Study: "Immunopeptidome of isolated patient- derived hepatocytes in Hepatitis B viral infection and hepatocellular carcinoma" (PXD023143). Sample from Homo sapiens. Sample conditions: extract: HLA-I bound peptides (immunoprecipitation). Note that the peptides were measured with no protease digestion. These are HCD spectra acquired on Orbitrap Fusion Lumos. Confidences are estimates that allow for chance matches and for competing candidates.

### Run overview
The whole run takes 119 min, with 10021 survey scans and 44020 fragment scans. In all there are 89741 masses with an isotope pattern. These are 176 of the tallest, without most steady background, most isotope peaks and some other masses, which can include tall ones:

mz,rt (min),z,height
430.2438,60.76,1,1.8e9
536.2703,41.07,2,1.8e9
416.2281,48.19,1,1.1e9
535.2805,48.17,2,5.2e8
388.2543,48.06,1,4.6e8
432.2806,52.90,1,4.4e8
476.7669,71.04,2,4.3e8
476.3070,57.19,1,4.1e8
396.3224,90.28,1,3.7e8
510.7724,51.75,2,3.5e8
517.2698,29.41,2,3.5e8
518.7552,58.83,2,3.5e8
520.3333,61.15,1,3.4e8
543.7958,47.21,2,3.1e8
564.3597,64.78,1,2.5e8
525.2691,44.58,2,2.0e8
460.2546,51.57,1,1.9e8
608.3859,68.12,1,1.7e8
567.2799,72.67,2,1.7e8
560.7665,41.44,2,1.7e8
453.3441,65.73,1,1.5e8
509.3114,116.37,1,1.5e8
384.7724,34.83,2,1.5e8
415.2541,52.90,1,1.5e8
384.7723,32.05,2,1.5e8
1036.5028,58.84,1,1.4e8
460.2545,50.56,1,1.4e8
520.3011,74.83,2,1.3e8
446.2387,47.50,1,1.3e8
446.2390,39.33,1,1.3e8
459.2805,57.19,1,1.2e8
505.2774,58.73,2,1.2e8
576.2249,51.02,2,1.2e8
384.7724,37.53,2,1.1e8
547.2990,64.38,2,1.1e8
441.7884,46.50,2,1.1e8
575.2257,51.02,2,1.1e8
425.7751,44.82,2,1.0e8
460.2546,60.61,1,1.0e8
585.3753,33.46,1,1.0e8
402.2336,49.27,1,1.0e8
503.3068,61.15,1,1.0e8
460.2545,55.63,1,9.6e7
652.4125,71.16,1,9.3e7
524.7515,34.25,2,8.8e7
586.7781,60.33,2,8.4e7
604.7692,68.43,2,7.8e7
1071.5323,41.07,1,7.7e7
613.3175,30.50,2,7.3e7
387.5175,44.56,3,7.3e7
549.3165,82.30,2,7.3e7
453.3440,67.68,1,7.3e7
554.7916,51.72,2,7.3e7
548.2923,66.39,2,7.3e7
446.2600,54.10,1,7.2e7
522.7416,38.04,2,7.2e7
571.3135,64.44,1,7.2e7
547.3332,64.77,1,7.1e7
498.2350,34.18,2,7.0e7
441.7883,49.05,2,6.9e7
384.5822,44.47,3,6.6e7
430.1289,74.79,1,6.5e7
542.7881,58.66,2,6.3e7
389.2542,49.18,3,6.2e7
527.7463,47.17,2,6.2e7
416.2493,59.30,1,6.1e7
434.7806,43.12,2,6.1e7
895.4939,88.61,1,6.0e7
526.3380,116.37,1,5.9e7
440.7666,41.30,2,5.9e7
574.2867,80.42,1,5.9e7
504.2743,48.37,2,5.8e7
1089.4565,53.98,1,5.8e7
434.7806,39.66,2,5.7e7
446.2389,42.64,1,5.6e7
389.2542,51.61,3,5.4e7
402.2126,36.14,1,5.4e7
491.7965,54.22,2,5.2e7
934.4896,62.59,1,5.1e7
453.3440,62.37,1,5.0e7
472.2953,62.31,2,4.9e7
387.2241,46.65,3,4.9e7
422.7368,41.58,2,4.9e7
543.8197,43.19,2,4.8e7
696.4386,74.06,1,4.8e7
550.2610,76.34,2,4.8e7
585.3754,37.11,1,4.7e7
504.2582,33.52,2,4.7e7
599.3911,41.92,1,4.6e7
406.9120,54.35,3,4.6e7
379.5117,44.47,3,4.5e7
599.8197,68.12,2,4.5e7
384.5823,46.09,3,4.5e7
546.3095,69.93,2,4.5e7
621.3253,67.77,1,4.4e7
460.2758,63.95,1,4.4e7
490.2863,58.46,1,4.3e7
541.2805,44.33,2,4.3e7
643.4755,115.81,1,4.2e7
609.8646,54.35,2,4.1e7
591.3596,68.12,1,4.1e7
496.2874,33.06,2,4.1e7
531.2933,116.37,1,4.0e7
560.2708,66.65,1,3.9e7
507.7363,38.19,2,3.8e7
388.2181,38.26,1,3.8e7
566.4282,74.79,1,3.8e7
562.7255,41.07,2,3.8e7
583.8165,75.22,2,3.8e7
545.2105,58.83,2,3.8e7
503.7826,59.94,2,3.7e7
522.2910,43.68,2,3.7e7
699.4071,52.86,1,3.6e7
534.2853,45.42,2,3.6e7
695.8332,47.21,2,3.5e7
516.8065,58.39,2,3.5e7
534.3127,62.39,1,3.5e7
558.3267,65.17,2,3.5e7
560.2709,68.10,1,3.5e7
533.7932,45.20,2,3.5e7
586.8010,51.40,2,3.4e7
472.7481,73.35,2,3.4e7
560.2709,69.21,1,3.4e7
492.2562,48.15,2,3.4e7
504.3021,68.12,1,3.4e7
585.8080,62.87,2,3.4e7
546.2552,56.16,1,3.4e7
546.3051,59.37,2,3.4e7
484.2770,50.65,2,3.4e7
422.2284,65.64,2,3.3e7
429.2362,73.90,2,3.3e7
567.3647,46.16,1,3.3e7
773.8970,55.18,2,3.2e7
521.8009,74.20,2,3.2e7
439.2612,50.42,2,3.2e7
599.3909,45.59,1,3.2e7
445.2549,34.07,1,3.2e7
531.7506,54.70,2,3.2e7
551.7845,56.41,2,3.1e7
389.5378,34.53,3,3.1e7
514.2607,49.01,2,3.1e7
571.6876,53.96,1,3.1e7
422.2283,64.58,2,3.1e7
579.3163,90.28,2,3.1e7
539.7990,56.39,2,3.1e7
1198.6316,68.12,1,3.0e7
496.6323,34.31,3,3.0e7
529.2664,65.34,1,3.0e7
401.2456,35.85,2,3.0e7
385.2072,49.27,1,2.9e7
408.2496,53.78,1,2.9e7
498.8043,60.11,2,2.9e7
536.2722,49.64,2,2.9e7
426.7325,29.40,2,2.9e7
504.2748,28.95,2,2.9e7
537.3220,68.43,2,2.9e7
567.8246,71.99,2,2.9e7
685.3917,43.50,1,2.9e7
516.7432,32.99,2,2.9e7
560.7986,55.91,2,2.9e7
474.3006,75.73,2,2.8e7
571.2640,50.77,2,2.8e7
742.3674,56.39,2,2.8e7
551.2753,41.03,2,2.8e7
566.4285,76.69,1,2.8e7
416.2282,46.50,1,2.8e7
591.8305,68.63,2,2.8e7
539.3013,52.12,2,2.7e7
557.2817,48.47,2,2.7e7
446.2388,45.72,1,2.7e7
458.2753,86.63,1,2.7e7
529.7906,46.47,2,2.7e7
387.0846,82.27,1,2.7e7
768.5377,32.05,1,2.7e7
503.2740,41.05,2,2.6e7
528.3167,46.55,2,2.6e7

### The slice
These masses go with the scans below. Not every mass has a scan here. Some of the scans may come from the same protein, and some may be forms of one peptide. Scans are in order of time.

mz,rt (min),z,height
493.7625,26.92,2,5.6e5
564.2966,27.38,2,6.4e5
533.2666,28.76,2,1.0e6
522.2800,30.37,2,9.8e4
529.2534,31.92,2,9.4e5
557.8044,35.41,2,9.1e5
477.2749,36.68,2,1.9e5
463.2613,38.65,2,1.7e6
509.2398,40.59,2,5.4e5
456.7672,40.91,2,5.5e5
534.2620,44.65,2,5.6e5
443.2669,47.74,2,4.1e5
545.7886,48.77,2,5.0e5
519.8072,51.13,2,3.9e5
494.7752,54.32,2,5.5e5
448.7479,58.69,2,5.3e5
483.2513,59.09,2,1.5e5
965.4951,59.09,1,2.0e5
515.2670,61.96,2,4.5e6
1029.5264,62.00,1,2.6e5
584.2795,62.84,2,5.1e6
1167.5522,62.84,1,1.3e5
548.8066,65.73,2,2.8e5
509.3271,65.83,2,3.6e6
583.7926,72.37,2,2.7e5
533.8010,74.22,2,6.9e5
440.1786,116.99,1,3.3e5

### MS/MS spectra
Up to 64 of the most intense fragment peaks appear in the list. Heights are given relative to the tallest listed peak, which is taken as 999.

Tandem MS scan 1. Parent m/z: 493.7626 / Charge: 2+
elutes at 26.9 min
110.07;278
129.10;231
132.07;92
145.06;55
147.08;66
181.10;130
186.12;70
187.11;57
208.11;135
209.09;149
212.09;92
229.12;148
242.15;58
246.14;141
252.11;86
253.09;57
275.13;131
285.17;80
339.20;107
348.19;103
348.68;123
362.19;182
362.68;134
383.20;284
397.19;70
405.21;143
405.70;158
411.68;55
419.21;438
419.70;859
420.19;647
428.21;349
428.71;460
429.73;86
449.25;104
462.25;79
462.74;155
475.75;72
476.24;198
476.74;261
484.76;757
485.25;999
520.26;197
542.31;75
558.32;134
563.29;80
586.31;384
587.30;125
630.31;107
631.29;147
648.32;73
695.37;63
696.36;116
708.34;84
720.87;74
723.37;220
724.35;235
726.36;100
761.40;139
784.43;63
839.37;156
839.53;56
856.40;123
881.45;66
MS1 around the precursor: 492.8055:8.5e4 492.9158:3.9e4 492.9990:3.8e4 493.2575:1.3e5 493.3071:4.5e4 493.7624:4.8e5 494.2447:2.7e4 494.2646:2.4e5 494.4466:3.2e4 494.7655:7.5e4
Ion assignments:
| m/z | ion |
|---|---|
| 485.25 | p-NH3²⁺ |
| 419.70 | b7-NH3²⁺ |
| 484.76 | p-H2O²⁺ |
| 419.21 | b7-H2O²⁺ |
| 586.31 | b5-H2O |
| 428.21 | b7²⁺ |
| 383.20 | y3 |
| 110.07 | imm. H |
| 724.35 | b6-NH3 |
| 723.37 | b6-H2O |
| 520.26 | y4 |
| 362.19 | b6-H2O²⁺ |
| 209.09 | b2-NH3 |
| 229.12 | y2-NH3 |
| 631.29 | y5-NH3 |
| 246.14 | y2 |
| 761.40 | y6 |
| 208.11 | b2-H2O |
| 362.68 | b6-NH3²⁺ |
| 275.13 | HH internal |
| 339.20 | b3 |
| 449.25 | b4-H2O |
| 252.11 | HN internal |
| 429.73 | y7²⁺ |
| 648.32 | y5 |
| 242.15 | LQ internal |
Rank 1: QPLQHHNL 0.99

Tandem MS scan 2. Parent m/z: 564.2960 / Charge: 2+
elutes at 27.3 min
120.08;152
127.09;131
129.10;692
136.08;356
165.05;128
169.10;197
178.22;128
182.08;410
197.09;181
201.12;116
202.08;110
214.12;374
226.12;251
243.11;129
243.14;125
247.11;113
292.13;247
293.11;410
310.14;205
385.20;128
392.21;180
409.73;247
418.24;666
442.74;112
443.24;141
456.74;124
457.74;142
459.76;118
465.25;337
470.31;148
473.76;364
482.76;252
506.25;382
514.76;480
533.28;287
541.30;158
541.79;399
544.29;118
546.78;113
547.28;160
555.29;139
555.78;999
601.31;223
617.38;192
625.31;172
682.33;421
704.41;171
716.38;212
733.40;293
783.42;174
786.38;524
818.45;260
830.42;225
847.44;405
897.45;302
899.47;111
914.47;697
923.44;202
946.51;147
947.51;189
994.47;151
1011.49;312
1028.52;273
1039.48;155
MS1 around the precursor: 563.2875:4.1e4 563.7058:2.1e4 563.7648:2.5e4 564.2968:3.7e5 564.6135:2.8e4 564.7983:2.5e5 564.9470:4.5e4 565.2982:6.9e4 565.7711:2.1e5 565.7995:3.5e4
Ion assignments:
| m/z | ion |
|---|---|
| 555.78 | p-NH3²⁺ |
| 914.47 | y7 |
| 786.38 | y6 |
| 514.76 | y8²⁺ |
| 182.08 | y1 |
| 293.11 | y2-NH3 |
| 506.25 | y8-NH3²⁺ |
| 214.12 | b2 |
| 473.76 | b8²⁺ |
| 136.08 | imm. Y |
| 465.25 | b8-NH3²⁺ |
| 1011.49 | y8-NH3 |
| 897.45 | y7-NH3 |
| 1028.52 | y8 |
| 818.45 | b7 |
| 409.73 | b7²⁺ |
| 292.13 | y2-H2O |
| 310.14 | y2 |
| 617.38 | b5 |
| 197.09 | b2-NH3 |
| 704.41 | b6 |
| 120.08 | imm. F |
| 470.31 | b4 |
| 946.51 | b8 |
| 457.74 | y7²⁺ |
| 555.29 | p-H2O²⁺ |
| 243.11 | NQ internal |
| 243.14 | NK internal |
| 202.08 | SN internal |
Rank 1: VNKKFSNQY 0.99

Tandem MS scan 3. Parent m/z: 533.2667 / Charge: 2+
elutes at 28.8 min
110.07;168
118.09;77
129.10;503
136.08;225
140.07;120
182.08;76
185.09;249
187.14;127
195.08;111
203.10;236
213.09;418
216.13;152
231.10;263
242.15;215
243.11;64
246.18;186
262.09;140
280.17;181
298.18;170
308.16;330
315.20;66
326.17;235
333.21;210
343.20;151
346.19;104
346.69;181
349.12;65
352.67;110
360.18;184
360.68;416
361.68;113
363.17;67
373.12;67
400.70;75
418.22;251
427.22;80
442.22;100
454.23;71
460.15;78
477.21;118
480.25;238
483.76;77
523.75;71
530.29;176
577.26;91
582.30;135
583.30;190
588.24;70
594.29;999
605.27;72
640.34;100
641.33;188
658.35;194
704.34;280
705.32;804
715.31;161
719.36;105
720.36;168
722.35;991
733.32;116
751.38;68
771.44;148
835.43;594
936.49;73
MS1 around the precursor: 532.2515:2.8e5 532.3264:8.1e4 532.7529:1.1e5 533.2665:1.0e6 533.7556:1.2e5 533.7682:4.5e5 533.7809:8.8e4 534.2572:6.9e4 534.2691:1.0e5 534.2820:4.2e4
Ion assignments:
| m/z | ion |
|---|---|
| 594.29 | y5 |
| 722.35 | y6 |
| 705.32 | y6-NH3 |
| 835.43 | y7 |
| 213.09 | b2-H2O |
| 704.34 | y6-H2O |
| 231.10 | b2 |
| 418.22 | y7²⁺ |
| 480.25 | y4 |
| 203.10 | a2 |
| 326.17 | b3-H2O |
| 242.15 | IQ internal |
| 333.21 | y3 |
| 658.35 | y6-CH4SO |
| 246.18 | y2 |
| 530.29 | y5-CH4SO |
| 715.31 | b6-H2O |
| 216.13 | SK internal |
| 343.20 | TIQ internal |
| 771.44 | y7-CH4SO |
| 262.09 | NM(+15.99) internal |
| 477.21 | NM(+15.99)SK internal |
| 733.32 | b6 |
| 361.68 | y6²⁺ |
| 352.67 | y6-H2O²⁺ |
| 577.26 | y5-NH3 |
| 118.09 | y1 |
| 936.49 | y8 |
| 454.23 | b4-H2O |
| 363.17 | M(+15.99)SK internal |
| 315.20 | y3-H2O |
| 349.12 | NM(+15.99)S internal |
| 243.11 | QN internal |
Rank 1: ETIQNM(+15.99)SKV 0.99

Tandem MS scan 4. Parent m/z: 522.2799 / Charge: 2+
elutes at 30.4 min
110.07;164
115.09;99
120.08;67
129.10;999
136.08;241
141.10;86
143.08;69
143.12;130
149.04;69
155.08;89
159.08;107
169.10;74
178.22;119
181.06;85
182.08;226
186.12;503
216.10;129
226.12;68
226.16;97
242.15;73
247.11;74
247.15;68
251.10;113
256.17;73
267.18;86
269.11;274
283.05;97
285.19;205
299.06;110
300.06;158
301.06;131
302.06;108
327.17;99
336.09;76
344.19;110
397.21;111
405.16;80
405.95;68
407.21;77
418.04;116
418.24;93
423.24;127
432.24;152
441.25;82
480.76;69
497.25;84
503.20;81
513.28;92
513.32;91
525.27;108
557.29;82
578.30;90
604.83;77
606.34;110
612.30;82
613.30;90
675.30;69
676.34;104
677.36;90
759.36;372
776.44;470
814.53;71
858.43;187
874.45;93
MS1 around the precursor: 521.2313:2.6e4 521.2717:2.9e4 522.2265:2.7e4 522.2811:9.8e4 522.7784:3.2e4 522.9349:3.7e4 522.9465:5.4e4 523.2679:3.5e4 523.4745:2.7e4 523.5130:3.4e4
Ion assignments:
| m/z | ion |
|---|---|
| 186.12 | b2 |
| 759.36 | y6 |
| 269.11 | y2 |
| 136.08 | imm. Y |
| 182.08 | y1 |
| 285.19 | b3 |
| 858.43 | y7 |
| 423.24 | b8-NH3²⁺ |
| 251.10 | y2-H2O |
| 397.21 | y3 |
| 344.19 | SQK internal |
| 525.27 | y4 |
| 513.28 | p-H2O²⁺ |
| 267.18 | b3-H2O |
| 612.30 | y5 |
| 169.10 | b2-NH3 |
| 120.08 | imm. F |
Rank 1: GKVFSQKSY 0.99

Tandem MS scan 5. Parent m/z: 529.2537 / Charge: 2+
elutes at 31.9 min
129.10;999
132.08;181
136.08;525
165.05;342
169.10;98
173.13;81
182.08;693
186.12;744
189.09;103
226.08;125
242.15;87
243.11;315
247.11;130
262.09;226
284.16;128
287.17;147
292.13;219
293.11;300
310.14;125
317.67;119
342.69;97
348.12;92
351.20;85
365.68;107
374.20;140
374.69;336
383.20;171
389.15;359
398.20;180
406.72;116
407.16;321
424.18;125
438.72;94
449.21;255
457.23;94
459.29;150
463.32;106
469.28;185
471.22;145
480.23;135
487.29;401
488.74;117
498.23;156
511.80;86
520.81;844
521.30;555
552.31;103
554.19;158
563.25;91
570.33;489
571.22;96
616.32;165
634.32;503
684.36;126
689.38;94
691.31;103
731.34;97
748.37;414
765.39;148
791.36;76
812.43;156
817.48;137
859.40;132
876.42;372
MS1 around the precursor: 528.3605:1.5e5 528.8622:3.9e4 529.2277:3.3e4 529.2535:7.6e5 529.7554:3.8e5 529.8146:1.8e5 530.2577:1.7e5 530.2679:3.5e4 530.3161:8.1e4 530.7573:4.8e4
Ion assignments:
| m/z | ion |
|---|---|
| 186.12 | b2 |
| 182.08 | y1 |
| 136.08 | imm. Y |
| 634.32 | b6 |
| 570.33 | b6-CH4SO |
| 748.37 | b7 |
| 487.29 | b5 |
| 876.42 | b8 |
| 374.69 | b7²⁺ |
| 407.16 | y3-NH3 |
| 243.11 | NQ internal |
| 293.11 | y2-NH3 |
| 449.21 | TSLM(+15.99) internal |
| 262.09 | M(+15.99)N internal |
| 292.13 | y2-H2O |
| 469.28 | b5-H2O |
| 616.32 | b6-H2O |
| 554.19 | y4-NH3 |
| 812.43 | b8-CH4SO |
| 459.29 | a5 |
| 287.17 | b3 |
| 374.20 | b4 |
| 859.40 | b8-NH3 |
| 684.36 | b7-CH4SO |
| 424.18 | y3 |
| 310.14 | y2 |
| 317.67 | b6²⁺ |
| 365.68 | b7-H2O²⁺ |
| 189.09 | TS internal |
| 169.10 | b2-NH3 |
| 731.34 | b7-NH3 |
| 571.22 | y4 |
| 438.72 | b8²⁺ |
Rank 1: GKTSLM(+15.99)NQY 0.99

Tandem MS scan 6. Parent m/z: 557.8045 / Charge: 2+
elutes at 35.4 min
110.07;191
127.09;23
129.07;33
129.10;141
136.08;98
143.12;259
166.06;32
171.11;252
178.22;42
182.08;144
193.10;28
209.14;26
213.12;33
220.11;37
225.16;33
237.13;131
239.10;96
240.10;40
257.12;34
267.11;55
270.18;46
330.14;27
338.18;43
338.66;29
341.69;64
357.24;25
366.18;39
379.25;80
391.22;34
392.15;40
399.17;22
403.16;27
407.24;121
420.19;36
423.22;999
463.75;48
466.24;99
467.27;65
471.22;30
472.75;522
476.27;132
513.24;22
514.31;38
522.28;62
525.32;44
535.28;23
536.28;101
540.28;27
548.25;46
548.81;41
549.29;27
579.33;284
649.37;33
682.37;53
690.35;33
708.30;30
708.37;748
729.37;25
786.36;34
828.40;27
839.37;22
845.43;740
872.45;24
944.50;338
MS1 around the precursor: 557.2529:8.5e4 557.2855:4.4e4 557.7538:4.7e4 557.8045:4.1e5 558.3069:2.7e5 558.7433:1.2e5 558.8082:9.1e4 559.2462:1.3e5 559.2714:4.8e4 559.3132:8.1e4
Ion assignments:
| m/z | ion |
|---|---|
| 423.22 | y6²⁺ |
| 708.37 | y5 |
| 845.43 | y6 |
| 472.75 | y7²⁺ |
| 944.50 | y7 |
| 579.33 | y4 |
| 143.12 | a2 |
| 171.11 | b2 |
| 110.07 | imm. H |
| 182.08 | y1 |
| 237.13 | VH internal |
| 407.24 | b4 |
| 536.28 | b5 |
| 466.24 | y3 |
| 136.08 | imm. Y |
| 379.25 | a4 |
| 467.27 | b8²⁺ |
| 522.28 | y8²⁺ |
| 267.11 | HE internal |
| 463.75 | y7-H2O²⁺ |
| 270.18 | b3 |
| 338.18 | y2 |
| 366.18 | VHE internal |
| 649.37 | b6 |
| 549.29 | p-NH3²⁺ |
| 828.40 | y6-NH3 |
| 209.14 | VH-CO internal |
Rank 1: AVVHEIQRY 0.99

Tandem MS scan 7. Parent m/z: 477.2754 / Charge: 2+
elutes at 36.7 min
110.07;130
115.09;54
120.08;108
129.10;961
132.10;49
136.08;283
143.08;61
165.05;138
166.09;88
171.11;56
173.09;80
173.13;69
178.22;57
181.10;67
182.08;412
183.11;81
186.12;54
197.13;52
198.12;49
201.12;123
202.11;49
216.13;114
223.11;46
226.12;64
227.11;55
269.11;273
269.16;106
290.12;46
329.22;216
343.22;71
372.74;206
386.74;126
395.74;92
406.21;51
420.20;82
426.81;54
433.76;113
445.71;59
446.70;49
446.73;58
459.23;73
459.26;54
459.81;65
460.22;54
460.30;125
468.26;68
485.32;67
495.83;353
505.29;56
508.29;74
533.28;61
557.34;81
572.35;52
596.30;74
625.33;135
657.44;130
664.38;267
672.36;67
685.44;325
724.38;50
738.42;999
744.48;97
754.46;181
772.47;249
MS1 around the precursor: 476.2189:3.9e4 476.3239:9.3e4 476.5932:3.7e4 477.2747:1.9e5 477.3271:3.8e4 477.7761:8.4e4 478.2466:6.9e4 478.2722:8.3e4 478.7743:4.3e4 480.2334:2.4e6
Ion assignments:
| m/z | ion |
|---|---|
| 738.42 | y6 |
| 182.08 | y1 |
| 685.44 | b6 |
| 136.08 | imm. Y |
| 269.11 | y2 |
| 772.47 | b7 |
| 754.46 | b7-H2O |
| 625.33 | y5 |
| 657.44 | a6 |
| 386.74 | b7²⁺ |
| 201.12 | SL internal |
| 216.13 | b2 |
| 433.76 | y7²⁺ |
| 744.48 | a7 |
| 183.11 | SL-H2O internal |
| 343.22 | b6²⁺ |
| 173.13 | SL-CO internal |
| 485.32 | b4 |
| 572.35 | b5 |
| 198.12 | b2-H2O |
Rank 1: SKLRSLSY 0.99

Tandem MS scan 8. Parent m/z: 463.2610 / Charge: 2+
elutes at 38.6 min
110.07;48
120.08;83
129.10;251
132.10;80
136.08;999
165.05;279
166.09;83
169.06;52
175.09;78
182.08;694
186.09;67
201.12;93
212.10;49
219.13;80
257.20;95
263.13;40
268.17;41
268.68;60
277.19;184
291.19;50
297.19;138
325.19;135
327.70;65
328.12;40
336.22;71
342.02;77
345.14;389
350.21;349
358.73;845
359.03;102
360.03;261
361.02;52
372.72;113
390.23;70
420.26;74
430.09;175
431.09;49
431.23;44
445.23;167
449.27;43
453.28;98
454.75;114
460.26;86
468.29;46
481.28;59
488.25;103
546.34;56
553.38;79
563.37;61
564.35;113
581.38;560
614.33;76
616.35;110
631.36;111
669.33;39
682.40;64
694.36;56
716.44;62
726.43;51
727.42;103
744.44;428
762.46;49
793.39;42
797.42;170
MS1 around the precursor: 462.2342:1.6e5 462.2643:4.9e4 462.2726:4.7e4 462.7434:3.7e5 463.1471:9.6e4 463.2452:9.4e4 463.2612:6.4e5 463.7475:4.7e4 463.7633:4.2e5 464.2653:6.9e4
Ion assignments:
| m/z | ion |
|---|---|
| 136.08 | imm. Y |
| 182.08 | y1 |
| 581.38 | b6 |
| 744.44 | b7 |
| 345.14 | y2 |
| 797.42 | y7 |
| 297.19 | b3-NH3 |
| 325.19 | GPGL internal |
| 454.75 | p-NH3²⁺ |
| 372.72 | b7²⁺ |
| 564.35 | b6-NH3 |
| 727.42 | b7-NH3 |
| 257.20 | b2 |
| 553.38 | a6 |
| 716.44 | a7 |
| 563.37 | b6-H2O |
| 726.43 | b7-H2O |
| 291.19 | b6²⁺ |
| 212.10 | GPG internal |
| 468.29 | b5 |
| 431.23 | PGLY internal |
| 268.17 | PGL internal |
| 669.33 | y6 |
Rank 1: KKGPGLYY 0.99

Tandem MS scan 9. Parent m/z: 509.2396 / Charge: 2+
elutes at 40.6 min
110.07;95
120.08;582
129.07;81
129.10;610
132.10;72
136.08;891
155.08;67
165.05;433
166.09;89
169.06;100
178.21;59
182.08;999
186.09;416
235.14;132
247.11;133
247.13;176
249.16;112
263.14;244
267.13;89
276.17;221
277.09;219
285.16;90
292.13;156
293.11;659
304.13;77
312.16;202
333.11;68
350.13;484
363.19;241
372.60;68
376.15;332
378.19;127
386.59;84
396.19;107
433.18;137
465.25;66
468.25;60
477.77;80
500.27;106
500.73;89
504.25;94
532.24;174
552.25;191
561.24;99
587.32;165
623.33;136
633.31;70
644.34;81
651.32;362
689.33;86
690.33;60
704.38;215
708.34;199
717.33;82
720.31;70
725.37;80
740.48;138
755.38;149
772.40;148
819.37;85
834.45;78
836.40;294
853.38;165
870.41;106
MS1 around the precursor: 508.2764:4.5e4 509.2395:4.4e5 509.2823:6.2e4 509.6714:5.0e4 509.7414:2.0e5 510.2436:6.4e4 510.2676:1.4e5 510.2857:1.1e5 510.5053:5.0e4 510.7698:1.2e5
Ion assignments:
| m/z | ion |
|---|---|
| 182.08 | y1 |
| 136.08 | imm. Y |
| 293.11 | y2-NH3 |
| 120.08 | imm. F |
| 350.13 | y3-NH3 |
| 186.09 | GQ internal |
| 651.32 | b5 |
| 376.15 | M(+15.99)EV internal |
| 836.40 | b7 |
| 276.17 | b2 |
| 277.09 | M(+15.99)E internal |
| 708.34 | b6 |
| 552.25 | b4 |
| 853.38 | y7-NH3 |
| 587.32 | b5-CH4SO |
| 292.13 | y2-H2O |
| 772.40 | b7-CH4SO |
| 433.18 | M(+15.99)EVG internal |
| 870.41 | y7 |
| 504.25 | KM(+15.99)EV internal |
| 285.16 | VGQ internal |
| 500.73 | p-NH3²⁺ |
| 819.37 | b7-NH3 |
| 644.34 | b6-CH4SO |
| 633.31 | b5-H2O |
| 690.33 | b6-H2O |
Rank 1: FKM(+15.99)EVGQY 0.99

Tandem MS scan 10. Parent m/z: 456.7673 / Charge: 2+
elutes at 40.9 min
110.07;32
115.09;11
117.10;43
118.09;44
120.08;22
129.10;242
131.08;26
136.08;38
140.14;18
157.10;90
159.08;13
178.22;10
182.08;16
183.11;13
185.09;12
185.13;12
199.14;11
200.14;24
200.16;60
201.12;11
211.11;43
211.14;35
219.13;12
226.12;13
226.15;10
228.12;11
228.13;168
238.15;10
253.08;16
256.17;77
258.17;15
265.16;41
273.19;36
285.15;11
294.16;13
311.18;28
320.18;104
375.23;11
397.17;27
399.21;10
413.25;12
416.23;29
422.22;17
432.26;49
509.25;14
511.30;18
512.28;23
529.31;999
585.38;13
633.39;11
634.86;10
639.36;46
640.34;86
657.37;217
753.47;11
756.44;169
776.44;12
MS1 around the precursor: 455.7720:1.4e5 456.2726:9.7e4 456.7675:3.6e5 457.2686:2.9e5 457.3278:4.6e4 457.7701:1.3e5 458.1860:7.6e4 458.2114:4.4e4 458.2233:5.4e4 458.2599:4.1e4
Ion assignments:
| m/z | ion |
|---|---|
| 529.31 | y5 |
| 129.10 | a2 |
| 657.37 | y6 |
| 756.44 | y7 |
| 228.13 | VQ internal |
| 320.18 | y6-H2O²⁺ |
| 157.10 | b2 |
| 640.34 | y6-NH3 |
| 256.17 | b3 |
| 432.26 | y4 |
| 639.36 | y6-H2O |
| 265.16 | y5²⁺ |
| 311.18 | PGR internal |
| 200.14 | VQ-CO internal |
| 512.28 | y5-NH3 |
| 511.30 | y5-H2O |
| 226.12 | QP internal |
| 219.13 | y2 |
| 375.23 | y3 |
| 199.14 | VV internal |
| 201.12 | y2-H2O |
| 238.15 | b3-H2O |
Rank 1: GVVQPGRSL 0.99

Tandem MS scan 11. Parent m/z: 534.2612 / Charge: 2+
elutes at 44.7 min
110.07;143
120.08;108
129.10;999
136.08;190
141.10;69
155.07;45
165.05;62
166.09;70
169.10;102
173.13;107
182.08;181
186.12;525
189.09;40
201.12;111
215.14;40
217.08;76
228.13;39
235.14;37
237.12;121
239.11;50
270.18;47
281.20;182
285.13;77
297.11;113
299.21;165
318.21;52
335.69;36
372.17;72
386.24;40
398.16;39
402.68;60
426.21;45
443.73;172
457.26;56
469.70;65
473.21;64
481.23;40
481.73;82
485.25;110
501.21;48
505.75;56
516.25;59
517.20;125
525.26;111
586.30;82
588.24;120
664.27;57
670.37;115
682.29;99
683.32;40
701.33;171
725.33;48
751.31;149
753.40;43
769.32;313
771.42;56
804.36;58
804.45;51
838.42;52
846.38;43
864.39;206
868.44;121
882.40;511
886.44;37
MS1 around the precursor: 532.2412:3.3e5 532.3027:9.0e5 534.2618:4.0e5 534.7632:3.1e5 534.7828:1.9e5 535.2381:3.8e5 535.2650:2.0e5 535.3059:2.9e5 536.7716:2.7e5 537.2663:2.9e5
Ion assignments:
| m/z | ion |
|---|---|
| 186.12 | b2 |
| 882.40 | y7 |
| 769.32 | y6 |
| 864.39 | y7-H2O |
| 136.08 | imm. Y |
| 281.20 | b3-H2O |
| 182.08 | y1 |
| 443.73 | b8²⁺ |
| 299.21 | b3 |
| 751.31 | y6-H2O |
| 110.07 | imm. H |
| 517.20 | y4-H2O |
| 670.37 | b6 |
| 297.11 | y2 |
| 201.12 | LS internal |
| 525.26 | p-H2O²⁺ |
| 485.25 | LSFH internal |
| 120.08 | imm. F |
| 173.13 | LS-CO internal |
| 169.10 | b2-NH3 |
| 682.29 | y5 |
| 285.13 | FH internal |
| 217.08 | TD internal |
| 372.17 | SFH internal |
| 473.21 | SFHT internal |
| 664.27 | y5-H2O |
| 505.75 | y8²⁺ |
| 771.42 | b7 |
| 239.11 | HT internal |
| 501.21 | FHTD internal |
| 753.40 | b7-H2O |
| 386.24 | b4 |
| 189.09 | TD-CO internal |
| 398.16 | y3 |
| 886.44 | b8 |
| 335.69 | b6²⁺ |
Rank 1: GKLSFHTDY 0.99

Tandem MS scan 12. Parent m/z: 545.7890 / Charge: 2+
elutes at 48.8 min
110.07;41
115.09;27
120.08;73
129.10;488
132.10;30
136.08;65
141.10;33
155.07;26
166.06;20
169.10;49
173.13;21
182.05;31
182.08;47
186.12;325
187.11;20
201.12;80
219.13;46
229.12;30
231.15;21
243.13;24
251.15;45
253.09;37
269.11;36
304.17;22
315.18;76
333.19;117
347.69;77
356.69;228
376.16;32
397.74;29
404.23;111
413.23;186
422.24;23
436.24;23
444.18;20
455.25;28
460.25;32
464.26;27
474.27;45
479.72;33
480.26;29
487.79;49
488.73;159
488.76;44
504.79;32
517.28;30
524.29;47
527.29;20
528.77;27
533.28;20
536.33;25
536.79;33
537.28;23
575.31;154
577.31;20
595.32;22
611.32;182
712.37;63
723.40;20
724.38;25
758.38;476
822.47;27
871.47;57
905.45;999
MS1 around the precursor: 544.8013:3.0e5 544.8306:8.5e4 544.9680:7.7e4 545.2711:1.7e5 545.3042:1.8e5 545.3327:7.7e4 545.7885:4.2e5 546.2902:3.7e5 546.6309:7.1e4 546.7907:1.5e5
Ion assignments:
| m/z | ion |
|---|---|
| 905.45 | y7 |
| 758.38 | y6 |
| 186.12 | b2 |
| 611.32 | y5 |
| 333.19 | b3 |
| 315.18 | b3-H2O |
| 120.08 | imm. F |
| 136.08 | imm. Y |
| 169.10 | b2-NH3 |
| 524.29 | y4 |
| 182.08 | y1 |
| 269.11 | y2 |
| 517.28 | y8²⁺ |
| 480.26 | b4 |
| 455.25 | b8²⁺ |
| 822.47 | b7 |
| 537.28 | p-NH3²⁺ |
| 187.11 | VS internal |
| 723.40 | b6 |
Rank 1: GKFFSRVSY 0.99

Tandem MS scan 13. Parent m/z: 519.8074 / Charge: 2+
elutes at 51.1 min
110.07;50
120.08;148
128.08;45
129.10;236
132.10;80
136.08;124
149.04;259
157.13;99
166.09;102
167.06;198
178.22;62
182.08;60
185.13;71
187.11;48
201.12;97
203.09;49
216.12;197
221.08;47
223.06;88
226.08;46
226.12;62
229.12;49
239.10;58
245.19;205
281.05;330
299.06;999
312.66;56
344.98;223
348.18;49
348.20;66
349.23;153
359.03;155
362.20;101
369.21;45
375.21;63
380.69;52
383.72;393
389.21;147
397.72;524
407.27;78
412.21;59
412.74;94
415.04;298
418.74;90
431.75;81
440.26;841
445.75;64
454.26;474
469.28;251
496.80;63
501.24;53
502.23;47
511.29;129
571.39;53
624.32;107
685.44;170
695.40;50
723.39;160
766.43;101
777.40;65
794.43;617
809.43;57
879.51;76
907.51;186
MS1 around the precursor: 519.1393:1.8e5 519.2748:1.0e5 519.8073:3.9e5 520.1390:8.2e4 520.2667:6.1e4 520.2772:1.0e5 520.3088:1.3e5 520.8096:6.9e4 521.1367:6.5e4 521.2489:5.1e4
Ion assignments:
| m/z | ion |
|---|---|
| 794.43 | b7 |
| 397.72 | b7²⁺ |
| 454.26 | b8²⁺ |
| 245.19 | y2 |
| 907.51 | b8 |
| 685.44 | y6 |
| 723.39 | b6 |
| 389.21 | b7-NH3²⁺ |
| 511.29 | p-NH3²⁺ |
| 624.32 | b5 |
| 362.20 | b6²⁺ |
| 766.43 | a7 |
| 132.10 | y1 |
| 407.27 | y7²⁺ |
| 879.51 | a8 |
| 777.40 | b7-NH3 |
| 445.75 | b8-NH3²⁺ |
| 312.66 | b5²⁺ |
| 571.39 | y5 |
| 695.40 | a6 |
| 226.08 | b2 |
Rank 1: (-17.03)-QNKNRVAIL 0.99

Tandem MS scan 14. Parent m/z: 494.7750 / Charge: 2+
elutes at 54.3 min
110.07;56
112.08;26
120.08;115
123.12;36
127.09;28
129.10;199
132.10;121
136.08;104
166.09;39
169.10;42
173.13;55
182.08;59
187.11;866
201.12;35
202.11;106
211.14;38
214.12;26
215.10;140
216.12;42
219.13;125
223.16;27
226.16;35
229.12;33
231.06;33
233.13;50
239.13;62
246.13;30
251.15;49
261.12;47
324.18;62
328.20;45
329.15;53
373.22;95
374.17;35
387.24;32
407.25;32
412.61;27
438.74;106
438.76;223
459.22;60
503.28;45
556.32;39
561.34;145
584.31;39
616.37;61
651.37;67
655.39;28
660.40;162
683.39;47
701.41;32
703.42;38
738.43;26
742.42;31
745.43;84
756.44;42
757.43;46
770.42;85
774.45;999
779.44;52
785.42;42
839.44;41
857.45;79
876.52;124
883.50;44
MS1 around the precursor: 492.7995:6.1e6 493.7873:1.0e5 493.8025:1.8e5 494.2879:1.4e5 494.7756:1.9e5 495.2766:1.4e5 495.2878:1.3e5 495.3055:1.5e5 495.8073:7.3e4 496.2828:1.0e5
Ion assignments:
| m/z | ion |
|---|---|
| 774.45 | y7 |
| 187.11 | a2 |
| 660.40 | y6 |
| 561.34 | y5 |
| 215.10 | b2 |
| 219.13 | y2 |
| 132.10 | y1 |
| 770.42 | b7 |
| 857.45 | b8 |
| 329.15 | b3 |
| 683.39 | b6 |
| 757.43 | y7-NH3 |
| 756.44 | y7-H2O |
| 839.44 | b8-H2O |
| 556.32 | a5 |
| 584.31 | b5 |
| 201.12 | y2-H2O |
| 742.42 | a7 |
| 655.39 | a6 |
| 214.12 | VN internal |
Rank 1: DVNVRVSSL 0.99

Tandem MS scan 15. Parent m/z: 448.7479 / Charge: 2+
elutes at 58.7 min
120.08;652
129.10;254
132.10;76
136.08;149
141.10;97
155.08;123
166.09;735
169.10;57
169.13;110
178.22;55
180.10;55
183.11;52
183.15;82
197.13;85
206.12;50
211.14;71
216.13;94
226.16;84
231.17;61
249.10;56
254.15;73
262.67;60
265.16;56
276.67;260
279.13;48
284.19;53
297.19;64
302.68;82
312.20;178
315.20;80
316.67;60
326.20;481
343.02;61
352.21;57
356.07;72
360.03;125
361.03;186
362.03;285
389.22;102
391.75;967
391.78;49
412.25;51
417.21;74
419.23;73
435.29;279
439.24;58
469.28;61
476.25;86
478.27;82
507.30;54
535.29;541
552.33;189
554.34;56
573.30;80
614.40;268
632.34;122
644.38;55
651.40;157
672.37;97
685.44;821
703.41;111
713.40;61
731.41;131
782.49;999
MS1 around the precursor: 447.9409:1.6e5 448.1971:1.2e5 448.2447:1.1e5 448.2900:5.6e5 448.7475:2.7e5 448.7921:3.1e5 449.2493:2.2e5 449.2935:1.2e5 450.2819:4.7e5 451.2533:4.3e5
Ion assignments:
| m/z | ion |
|---|---|
| 166.09 | y1 |
| 120.08 | imm. F |
| 535.29 | b5 |
| 136.08 | imm. Y |
| 731.41 | b7 |
| 632.34 | b6 |
| 703.41 | a7 |
| 216.13 | b2 |
| 478.27 | b4 |
| 315.20 | b3 |
| 417.21 | VYGP internal |
| 254.15 | GPV internal |
| 419.23 | y4 |
| 297.19 | b3-H2O |
| 713.40 | b7-H2O |
| 316.67 | b6²⁺ |
| 265.16 | y2 |
| 507.30 | a5 |
Rank 1: SKVYGPVF 0.99

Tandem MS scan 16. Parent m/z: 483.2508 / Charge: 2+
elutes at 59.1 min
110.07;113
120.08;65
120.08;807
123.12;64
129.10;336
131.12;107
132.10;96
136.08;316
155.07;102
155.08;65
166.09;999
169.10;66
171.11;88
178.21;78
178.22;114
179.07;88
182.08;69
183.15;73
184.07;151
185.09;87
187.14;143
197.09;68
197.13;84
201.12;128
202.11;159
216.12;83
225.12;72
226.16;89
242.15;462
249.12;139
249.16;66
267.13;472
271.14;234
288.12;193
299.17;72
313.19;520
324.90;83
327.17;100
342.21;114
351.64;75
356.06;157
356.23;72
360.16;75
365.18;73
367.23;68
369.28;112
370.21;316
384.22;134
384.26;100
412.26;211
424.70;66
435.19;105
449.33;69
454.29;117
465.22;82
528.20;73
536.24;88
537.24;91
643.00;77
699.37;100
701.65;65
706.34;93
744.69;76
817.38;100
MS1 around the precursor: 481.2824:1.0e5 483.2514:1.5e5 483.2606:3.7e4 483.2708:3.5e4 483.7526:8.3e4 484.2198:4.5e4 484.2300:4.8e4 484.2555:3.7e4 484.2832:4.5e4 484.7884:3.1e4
Ion assignments:
| m/z | ion |
|---|---|
| 166.09 | y1 |
| 120.08 | imm. F |
| 313.19 | b3 |
| 267.13 | y2 |
| 242.15 | b2 |
| 412.26 | b4 |
| 288.12 | TGE internal |
| 249.12 | y2-H2O |
| 201.12 | VT internal |
| 435.19 | y4-H2O |
| 384.26 | a4 |
| 699.37 | b7 |
| 706.34 | y7-H2O |
| 536.24 | y5-H2O |
| 171.11 | AV internal |
| 225.12 | b2-NH3 |
| 299.17 | QAV internal |
Rank 1: IQAVTGETF 0.90

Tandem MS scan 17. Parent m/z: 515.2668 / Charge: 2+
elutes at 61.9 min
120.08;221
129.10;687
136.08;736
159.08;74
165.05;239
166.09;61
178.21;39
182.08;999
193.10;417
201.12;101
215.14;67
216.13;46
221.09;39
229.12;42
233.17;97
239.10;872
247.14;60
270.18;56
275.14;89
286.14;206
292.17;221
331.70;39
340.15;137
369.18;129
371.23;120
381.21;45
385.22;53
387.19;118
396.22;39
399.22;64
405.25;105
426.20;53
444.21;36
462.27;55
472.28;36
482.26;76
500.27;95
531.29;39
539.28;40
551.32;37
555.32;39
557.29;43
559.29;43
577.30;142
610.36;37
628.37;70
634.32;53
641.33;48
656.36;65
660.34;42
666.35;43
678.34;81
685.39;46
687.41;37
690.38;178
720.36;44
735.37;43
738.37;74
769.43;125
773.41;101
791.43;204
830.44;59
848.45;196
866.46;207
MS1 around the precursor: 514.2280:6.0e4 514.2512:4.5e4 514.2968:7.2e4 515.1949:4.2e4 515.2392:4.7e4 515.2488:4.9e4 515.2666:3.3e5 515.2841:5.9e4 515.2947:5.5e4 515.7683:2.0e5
Ion assignments:
| m/z | ion |
|---|---|
| 182.08 | y1 |
| 239.10 | y2 |
| 136.08 | imm. Y |
| 292.17 | b2 |
| 866.46 | y8 |
| 286.14 | IGD internal |
| 791.43 | b7 |
| 848.45 | b8 |
| 690.38 | b6 |
| 577.30 | b5 |
| 340.15 | y3 |
| 387.19 | GDLT internal |
| 405.25 | b3 |
| 201.12 | DL-CO internal |
| 773.41 | b7-H2O |
| 275.14 | b2-NH3 |
| 159.08 | TG internal |
| 738.37 | y7 |
| 215.14 | LT internal |
| 399.22 | IGDL internal |
| 830.44 | b8-H2O |
| 462.27 | b4 |
| 720.36 | y7-H2O |
| 559.29 | b5-H2O |
| 229.12 | DL internal |
| 396.22 | b7²⁺ |
| 221.09 | y2-H2O |
Rank 1: YKIGDLTGY 0.99

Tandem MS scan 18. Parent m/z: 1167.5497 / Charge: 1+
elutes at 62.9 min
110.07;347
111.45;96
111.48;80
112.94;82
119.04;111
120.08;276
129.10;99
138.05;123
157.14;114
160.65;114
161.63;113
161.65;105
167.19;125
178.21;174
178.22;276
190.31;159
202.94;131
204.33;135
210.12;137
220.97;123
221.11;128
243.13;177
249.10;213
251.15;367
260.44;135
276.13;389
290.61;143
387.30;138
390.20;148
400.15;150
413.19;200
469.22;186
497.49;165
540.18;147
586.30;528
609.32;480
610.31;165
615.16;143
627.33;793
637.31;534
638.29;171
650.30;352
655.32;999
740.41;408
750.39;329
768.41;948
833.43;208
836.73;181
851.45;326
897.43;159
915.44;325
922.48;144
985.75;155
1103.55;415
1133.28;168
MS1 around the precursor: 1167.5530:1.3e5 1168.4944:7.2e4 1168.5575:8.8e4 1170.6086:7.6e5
Ion assignments:
| m/z | ion |
|---|---|
| 655.32 | b5 |
| 768.41 | b6 |
| 627.33 | a5 |
| 637.31 | b5-H2O |
| 586.30 | y5-CH4SO |
| 1103.55 | p-CH4SO |
| 740.41 | a6 |
| 650.30 | y5 |
| 110.07 | imm. H |
| 750.39 | b6-H2O |
| 851.45 | b7-CH4SO |
| 915.44 | b7 |
| 120.08 | imm. F |
| 413.19 | FQH internal |
| 469.22 | HLM(+15.99)A internal |
| 243.13 | b2 |
| 638.29 | b5-NH3 |
| 897.43 | b7-H2O |
| 400.15 | y3 |
| 390.20 | b3 |
| 922.48 | b8-CH4SO |
Rank 1: EIFQHLM(+15.99)AY 0.99

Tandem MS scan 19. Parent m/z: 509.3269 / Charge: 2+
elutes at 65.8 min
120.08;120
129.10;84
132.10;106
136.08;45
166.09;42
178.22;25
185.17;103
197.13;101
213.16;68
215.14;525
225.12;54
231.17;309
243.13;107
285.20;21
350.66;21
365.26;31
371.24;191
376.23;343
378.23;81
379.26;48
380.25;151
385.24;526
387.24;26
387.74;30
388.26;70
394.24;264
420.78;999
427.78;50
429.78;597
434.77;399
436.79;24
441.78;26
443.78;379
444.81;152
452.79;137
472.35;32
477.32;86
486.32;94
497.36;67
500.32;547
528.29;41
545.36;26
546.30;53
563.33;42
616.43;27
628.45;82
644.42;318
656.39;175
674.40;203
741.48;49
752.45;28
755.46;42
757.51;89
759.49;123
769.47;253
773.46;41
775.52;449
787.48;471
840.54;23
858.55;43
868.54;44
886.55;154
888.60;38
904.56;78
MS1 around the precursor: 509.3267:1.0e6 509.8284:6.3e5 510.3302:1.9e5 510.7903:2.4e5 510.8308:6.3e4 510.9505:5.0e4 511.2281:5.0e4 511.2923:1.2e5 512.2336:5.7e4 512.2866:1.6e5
Ion assignments:
| m/z | ion |
|---|---|
| 500.32 | p-H2O²⁺ |
| 385.24 | b6-H2O²⁺ |
| 215.14 | a2 |
| 787.48 | b6 |
| 775.52 | y6 |
| 434.77 | b7-H2O²⁺ |
| 443.78 | b7²⁺ |
| 231.17 | y2 |
| 394.24 | b6²⁺ |
| 769.47 | b6-H2O |
| 674.40 | b5 |
| 656.39 | b5-H2O |
| 886.55 | b7 |
| 444.81 | y7²⁺ |
| 759.49 | a6 |
| 120.08 | imm. F |
| 243.13 | b2 |
| 132.10 | y1 |
| 628.45 | y5 |
| 388.26 | y6²⁺ |
| 213.16 | y2-H2O |
| 497.36 | RKLV internal |
| 225.12 | b2-H2O |
| 546.30 | b4 |
| 868.54 | b7-H2O |
| 858.55 | a7 |
| 528.29 | b4-H2O |
| 888.60 | y7 |
| 472.35 | y4 |
| 545.36 | LFRK internal |
| 285.20 | RK internal |
Rank 1: ELFRKLVL 0.99

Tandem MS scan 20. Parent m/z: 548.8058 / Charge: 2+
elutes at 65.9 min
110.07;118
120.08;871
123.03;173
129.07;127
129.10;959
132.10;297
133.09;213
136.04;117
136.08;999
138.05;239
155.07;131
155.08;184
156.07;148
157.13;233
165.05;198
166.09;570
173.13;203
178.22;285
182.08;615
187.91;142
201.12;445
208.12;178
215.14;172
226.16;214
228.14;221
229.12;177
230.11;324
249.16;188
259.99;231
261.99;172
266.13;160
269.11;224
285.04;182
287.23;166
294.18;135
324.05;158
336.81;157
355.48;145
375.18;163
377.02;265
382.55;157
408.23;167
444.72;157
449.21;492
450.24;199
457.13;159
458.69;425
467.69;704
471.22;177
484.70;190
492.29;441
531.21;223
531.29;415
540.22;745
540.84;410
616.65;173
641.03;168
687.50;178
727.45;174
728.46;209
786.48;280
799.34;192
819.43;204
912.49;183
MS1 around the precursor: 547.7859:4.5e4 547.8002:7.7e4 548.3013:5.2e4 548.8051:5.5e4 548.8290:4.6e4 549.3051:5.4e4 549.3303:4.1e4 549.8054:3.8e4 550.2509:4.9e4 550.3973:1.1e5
Ion assignments: no ion series assigned
Rank 1: none found

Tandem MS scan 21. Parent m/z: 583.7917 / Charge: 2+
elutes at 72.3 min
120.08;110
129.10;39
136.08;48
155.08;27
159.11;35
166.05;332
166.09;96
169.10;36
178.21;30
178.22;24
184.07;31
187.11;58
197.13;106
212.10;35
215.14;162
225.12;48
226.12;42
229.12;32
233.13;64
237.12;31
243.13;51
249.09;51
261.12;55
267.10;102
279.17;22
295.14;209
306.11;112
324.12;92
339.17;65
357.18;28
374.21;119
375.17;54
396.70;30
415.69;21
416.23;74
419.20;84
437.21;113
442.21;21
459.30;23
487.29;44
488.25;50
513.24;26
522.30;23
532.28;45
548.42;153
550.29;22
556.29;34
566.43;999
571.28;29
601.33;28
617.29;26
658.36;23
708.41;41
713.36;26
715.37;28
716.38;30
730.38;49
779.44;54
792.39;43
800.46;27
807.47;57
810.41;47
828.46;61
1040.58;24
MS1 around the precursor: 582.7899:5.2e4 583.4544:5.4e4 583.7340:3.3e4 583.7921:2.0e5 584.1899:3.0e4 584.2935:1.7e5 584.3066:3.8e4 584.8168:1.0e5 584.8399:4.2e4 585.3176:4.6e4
Ion assignments:
| m/z | ion |
|---|---|
| 166.05 | y1 |
| 215.14 | a2 |
| 374.21 | PYL internal |
| 437.21 | y4 |
| 306.11 | y3-H2O |
| 267.10 | y2 |
| 324.12 | y3 |
| 419.20 | y4-H2O |
| 339.17 | b3-H2O |
| 375.17 | NPY internal |
| 249.09 | y2-H2O |
| 243.13 | b2 |
| 488.25 | INPY internal |
| 730.38 | b6 |
| 136.08 | imm. Y |
| 225.12 | b2-H2O |
| 810.41 | y7 |
| 532.28 | y5-H2O |
| 487.29 | PYLL internal |
| 792.39 | y7-H2O |
| 357.18 | b3 |
| 713.36 | y6 |
| 617.29 | b5 |
| 550.29 | y5 |
Rank 1: EINPYLLGTM(+15.99) 0.99

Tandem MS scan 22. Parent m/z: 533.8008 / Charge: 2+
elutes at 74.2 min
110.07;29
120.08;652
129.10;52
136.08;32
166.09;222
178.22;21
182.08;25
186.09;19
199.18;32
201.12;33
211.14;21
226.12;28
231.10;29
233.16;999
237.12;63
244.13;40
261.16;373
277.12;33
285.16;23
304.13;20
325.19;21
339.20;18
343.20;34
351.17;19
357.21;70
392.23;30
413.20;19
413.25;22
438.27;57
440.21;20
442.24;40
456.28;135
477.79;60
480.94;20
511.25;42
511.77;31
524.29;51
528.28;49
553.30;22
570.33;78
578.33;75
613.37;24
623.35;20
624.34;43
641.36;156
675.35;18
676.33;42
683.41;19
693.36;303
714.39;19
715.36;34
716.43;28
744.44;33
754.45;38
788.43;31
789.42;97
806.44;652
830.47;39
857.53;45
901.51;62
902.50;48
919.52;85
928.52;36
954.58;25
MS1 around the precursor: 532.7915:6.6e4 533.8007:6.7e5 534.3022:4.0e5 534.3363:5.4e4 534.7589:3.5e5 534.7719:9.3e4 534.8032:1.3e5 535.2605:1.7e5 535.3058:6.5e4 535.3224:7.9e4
Ion assignments:
| m/z | ion |
|---|---|
| 233.16 | a2 |
| 120.08 | imm. F |
| 806.44 | y7 |
| 261.16 | b2 |
| 693.36 | y6 |
| 166.09 | y1 |
| 456.28 | IDKV internal |
| 789.42 | y7-NH3 |
| 919.52 | y8 |
| 578.33 | y5 |
| 357.21 | IDK internal |
| 237.12 | y2 |
| 901.51 | b8 |
| 902.50 | y8-NH3 |
| 676.33 | y6-NH3 |
| 244.13 | DK internal |
| 830.47 | b7 |
| 343.20 | DKV internal |
| 788.43 | y7-H2O |
| 716.43 | b6 |
| 285.16 | VNA internal |
| 413.25 | KVNA internal |
| 186.09 | NA internal |
| 351.17 | y3 |
| 675.35 | y6-H2O |
Rank 1: FLIDKVNAF 0.99

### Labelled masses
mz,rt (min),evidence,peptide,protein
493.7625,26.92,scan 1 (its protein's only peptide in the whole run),QPLQHHNL,HLA-DRB1 (or a close relative) (rests on one peptide)
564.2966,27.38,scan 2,VNKKFSNQY,RAB7A
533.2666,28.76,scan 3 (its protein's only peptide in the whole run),ETIQNM(+15.99)SKV,PSMD11 (rests on one peptide)
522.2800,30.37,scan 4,GKVFSQKSY,RBAK
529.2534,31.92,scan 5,GKTSLM(+15.99)NQY,RAB7A
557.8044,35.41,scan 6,AVVHEIQRY,CYP2C8 (or a close relative)
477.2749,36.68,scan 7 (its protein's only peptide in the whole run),SKLRSLSY,ELMO2 (rests on one peptide)
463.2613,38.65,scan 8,KKGPGLYY,PSMB8
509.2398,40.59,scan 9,FKM(+15.99)EVGQY,CYBB
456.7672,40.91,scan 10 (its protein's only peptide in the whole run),GVVQPGRSL,Immunoglobulin gamma-1 heavy chain (P0DOX5) (or a close relative) (rests on one peptide)
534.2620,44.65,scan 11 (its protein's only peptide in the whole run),GKLSFHTDY,BBOX1 (rests on one peptide)
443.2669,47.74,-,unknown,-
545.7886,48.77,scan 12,GKFFSRVSY,RBAK
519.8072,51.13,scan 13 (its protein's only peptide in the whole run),(-17.03)-QNKNRVAIL,INIP (rests on one peptide)
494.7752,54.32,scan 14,DVNVRVSSL,HEATR6
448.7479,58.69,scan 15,SKVYGPVF,CYP2C8 (or a close relative)
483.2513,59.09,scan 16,IQAVTGETF,NRDE2
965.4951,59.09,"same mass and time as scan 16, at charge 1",IQAVTGETF,NRDE2
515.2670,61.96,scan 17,YKIGDLTGY,GNL3L
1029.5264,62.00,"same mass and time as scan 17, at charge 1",YKIGDLTGY,GNL3L
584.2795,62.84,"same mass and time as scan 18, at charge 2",EIFQHLM(+15.99)AY,MX1
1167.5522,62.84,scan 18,EIFQHLM(+15.99)AY,MX1
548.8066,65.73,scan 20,unknown,-
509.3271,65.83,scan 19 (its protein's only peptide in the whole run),ELFRKLVL,P2RX7 (rests on one peptide)
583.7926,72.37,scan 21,EINPYLLGTM(+15.99),PSMB8 (or a close relative)
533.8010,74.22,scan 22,FLIDKVNAF,MX1
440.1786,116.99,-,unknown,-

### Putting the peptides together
- Scans 2 and 5: 2 peptides of Ras-related protein Rab-7a (RAB7A, P51149). These scans cover residues 20-37 of its 207 residues.
- Scans 4 and 12: 2 peptides of RB-associated KRAB zinc finger protein (RBAK, Q9NYW8). These scans cover residues 435-443 and 657-665 of its 714 residues.
- Scans 6 and 15: 2 peptides of Cytochrome P450 2C8 (CYP2C8, P10632). These scans cover residues 58-65 and 350-358 of its 490 residues. Each could also come from a close relative.
- Scans 8 and 21: 2 peptides of Proteasome subunit beta type-8 (PSMB8, P28062). These scans cover residues 108-117 and 178-185 of its 276 residues. 1 of the peptides could also come from a close relative.
- Scans 18 and 22: 2 peptides of Interferon-induced GTP-binding protein Mx1 (MX1, P20591). These scans cover residues 374-382 and 576-584 of its 662 residues.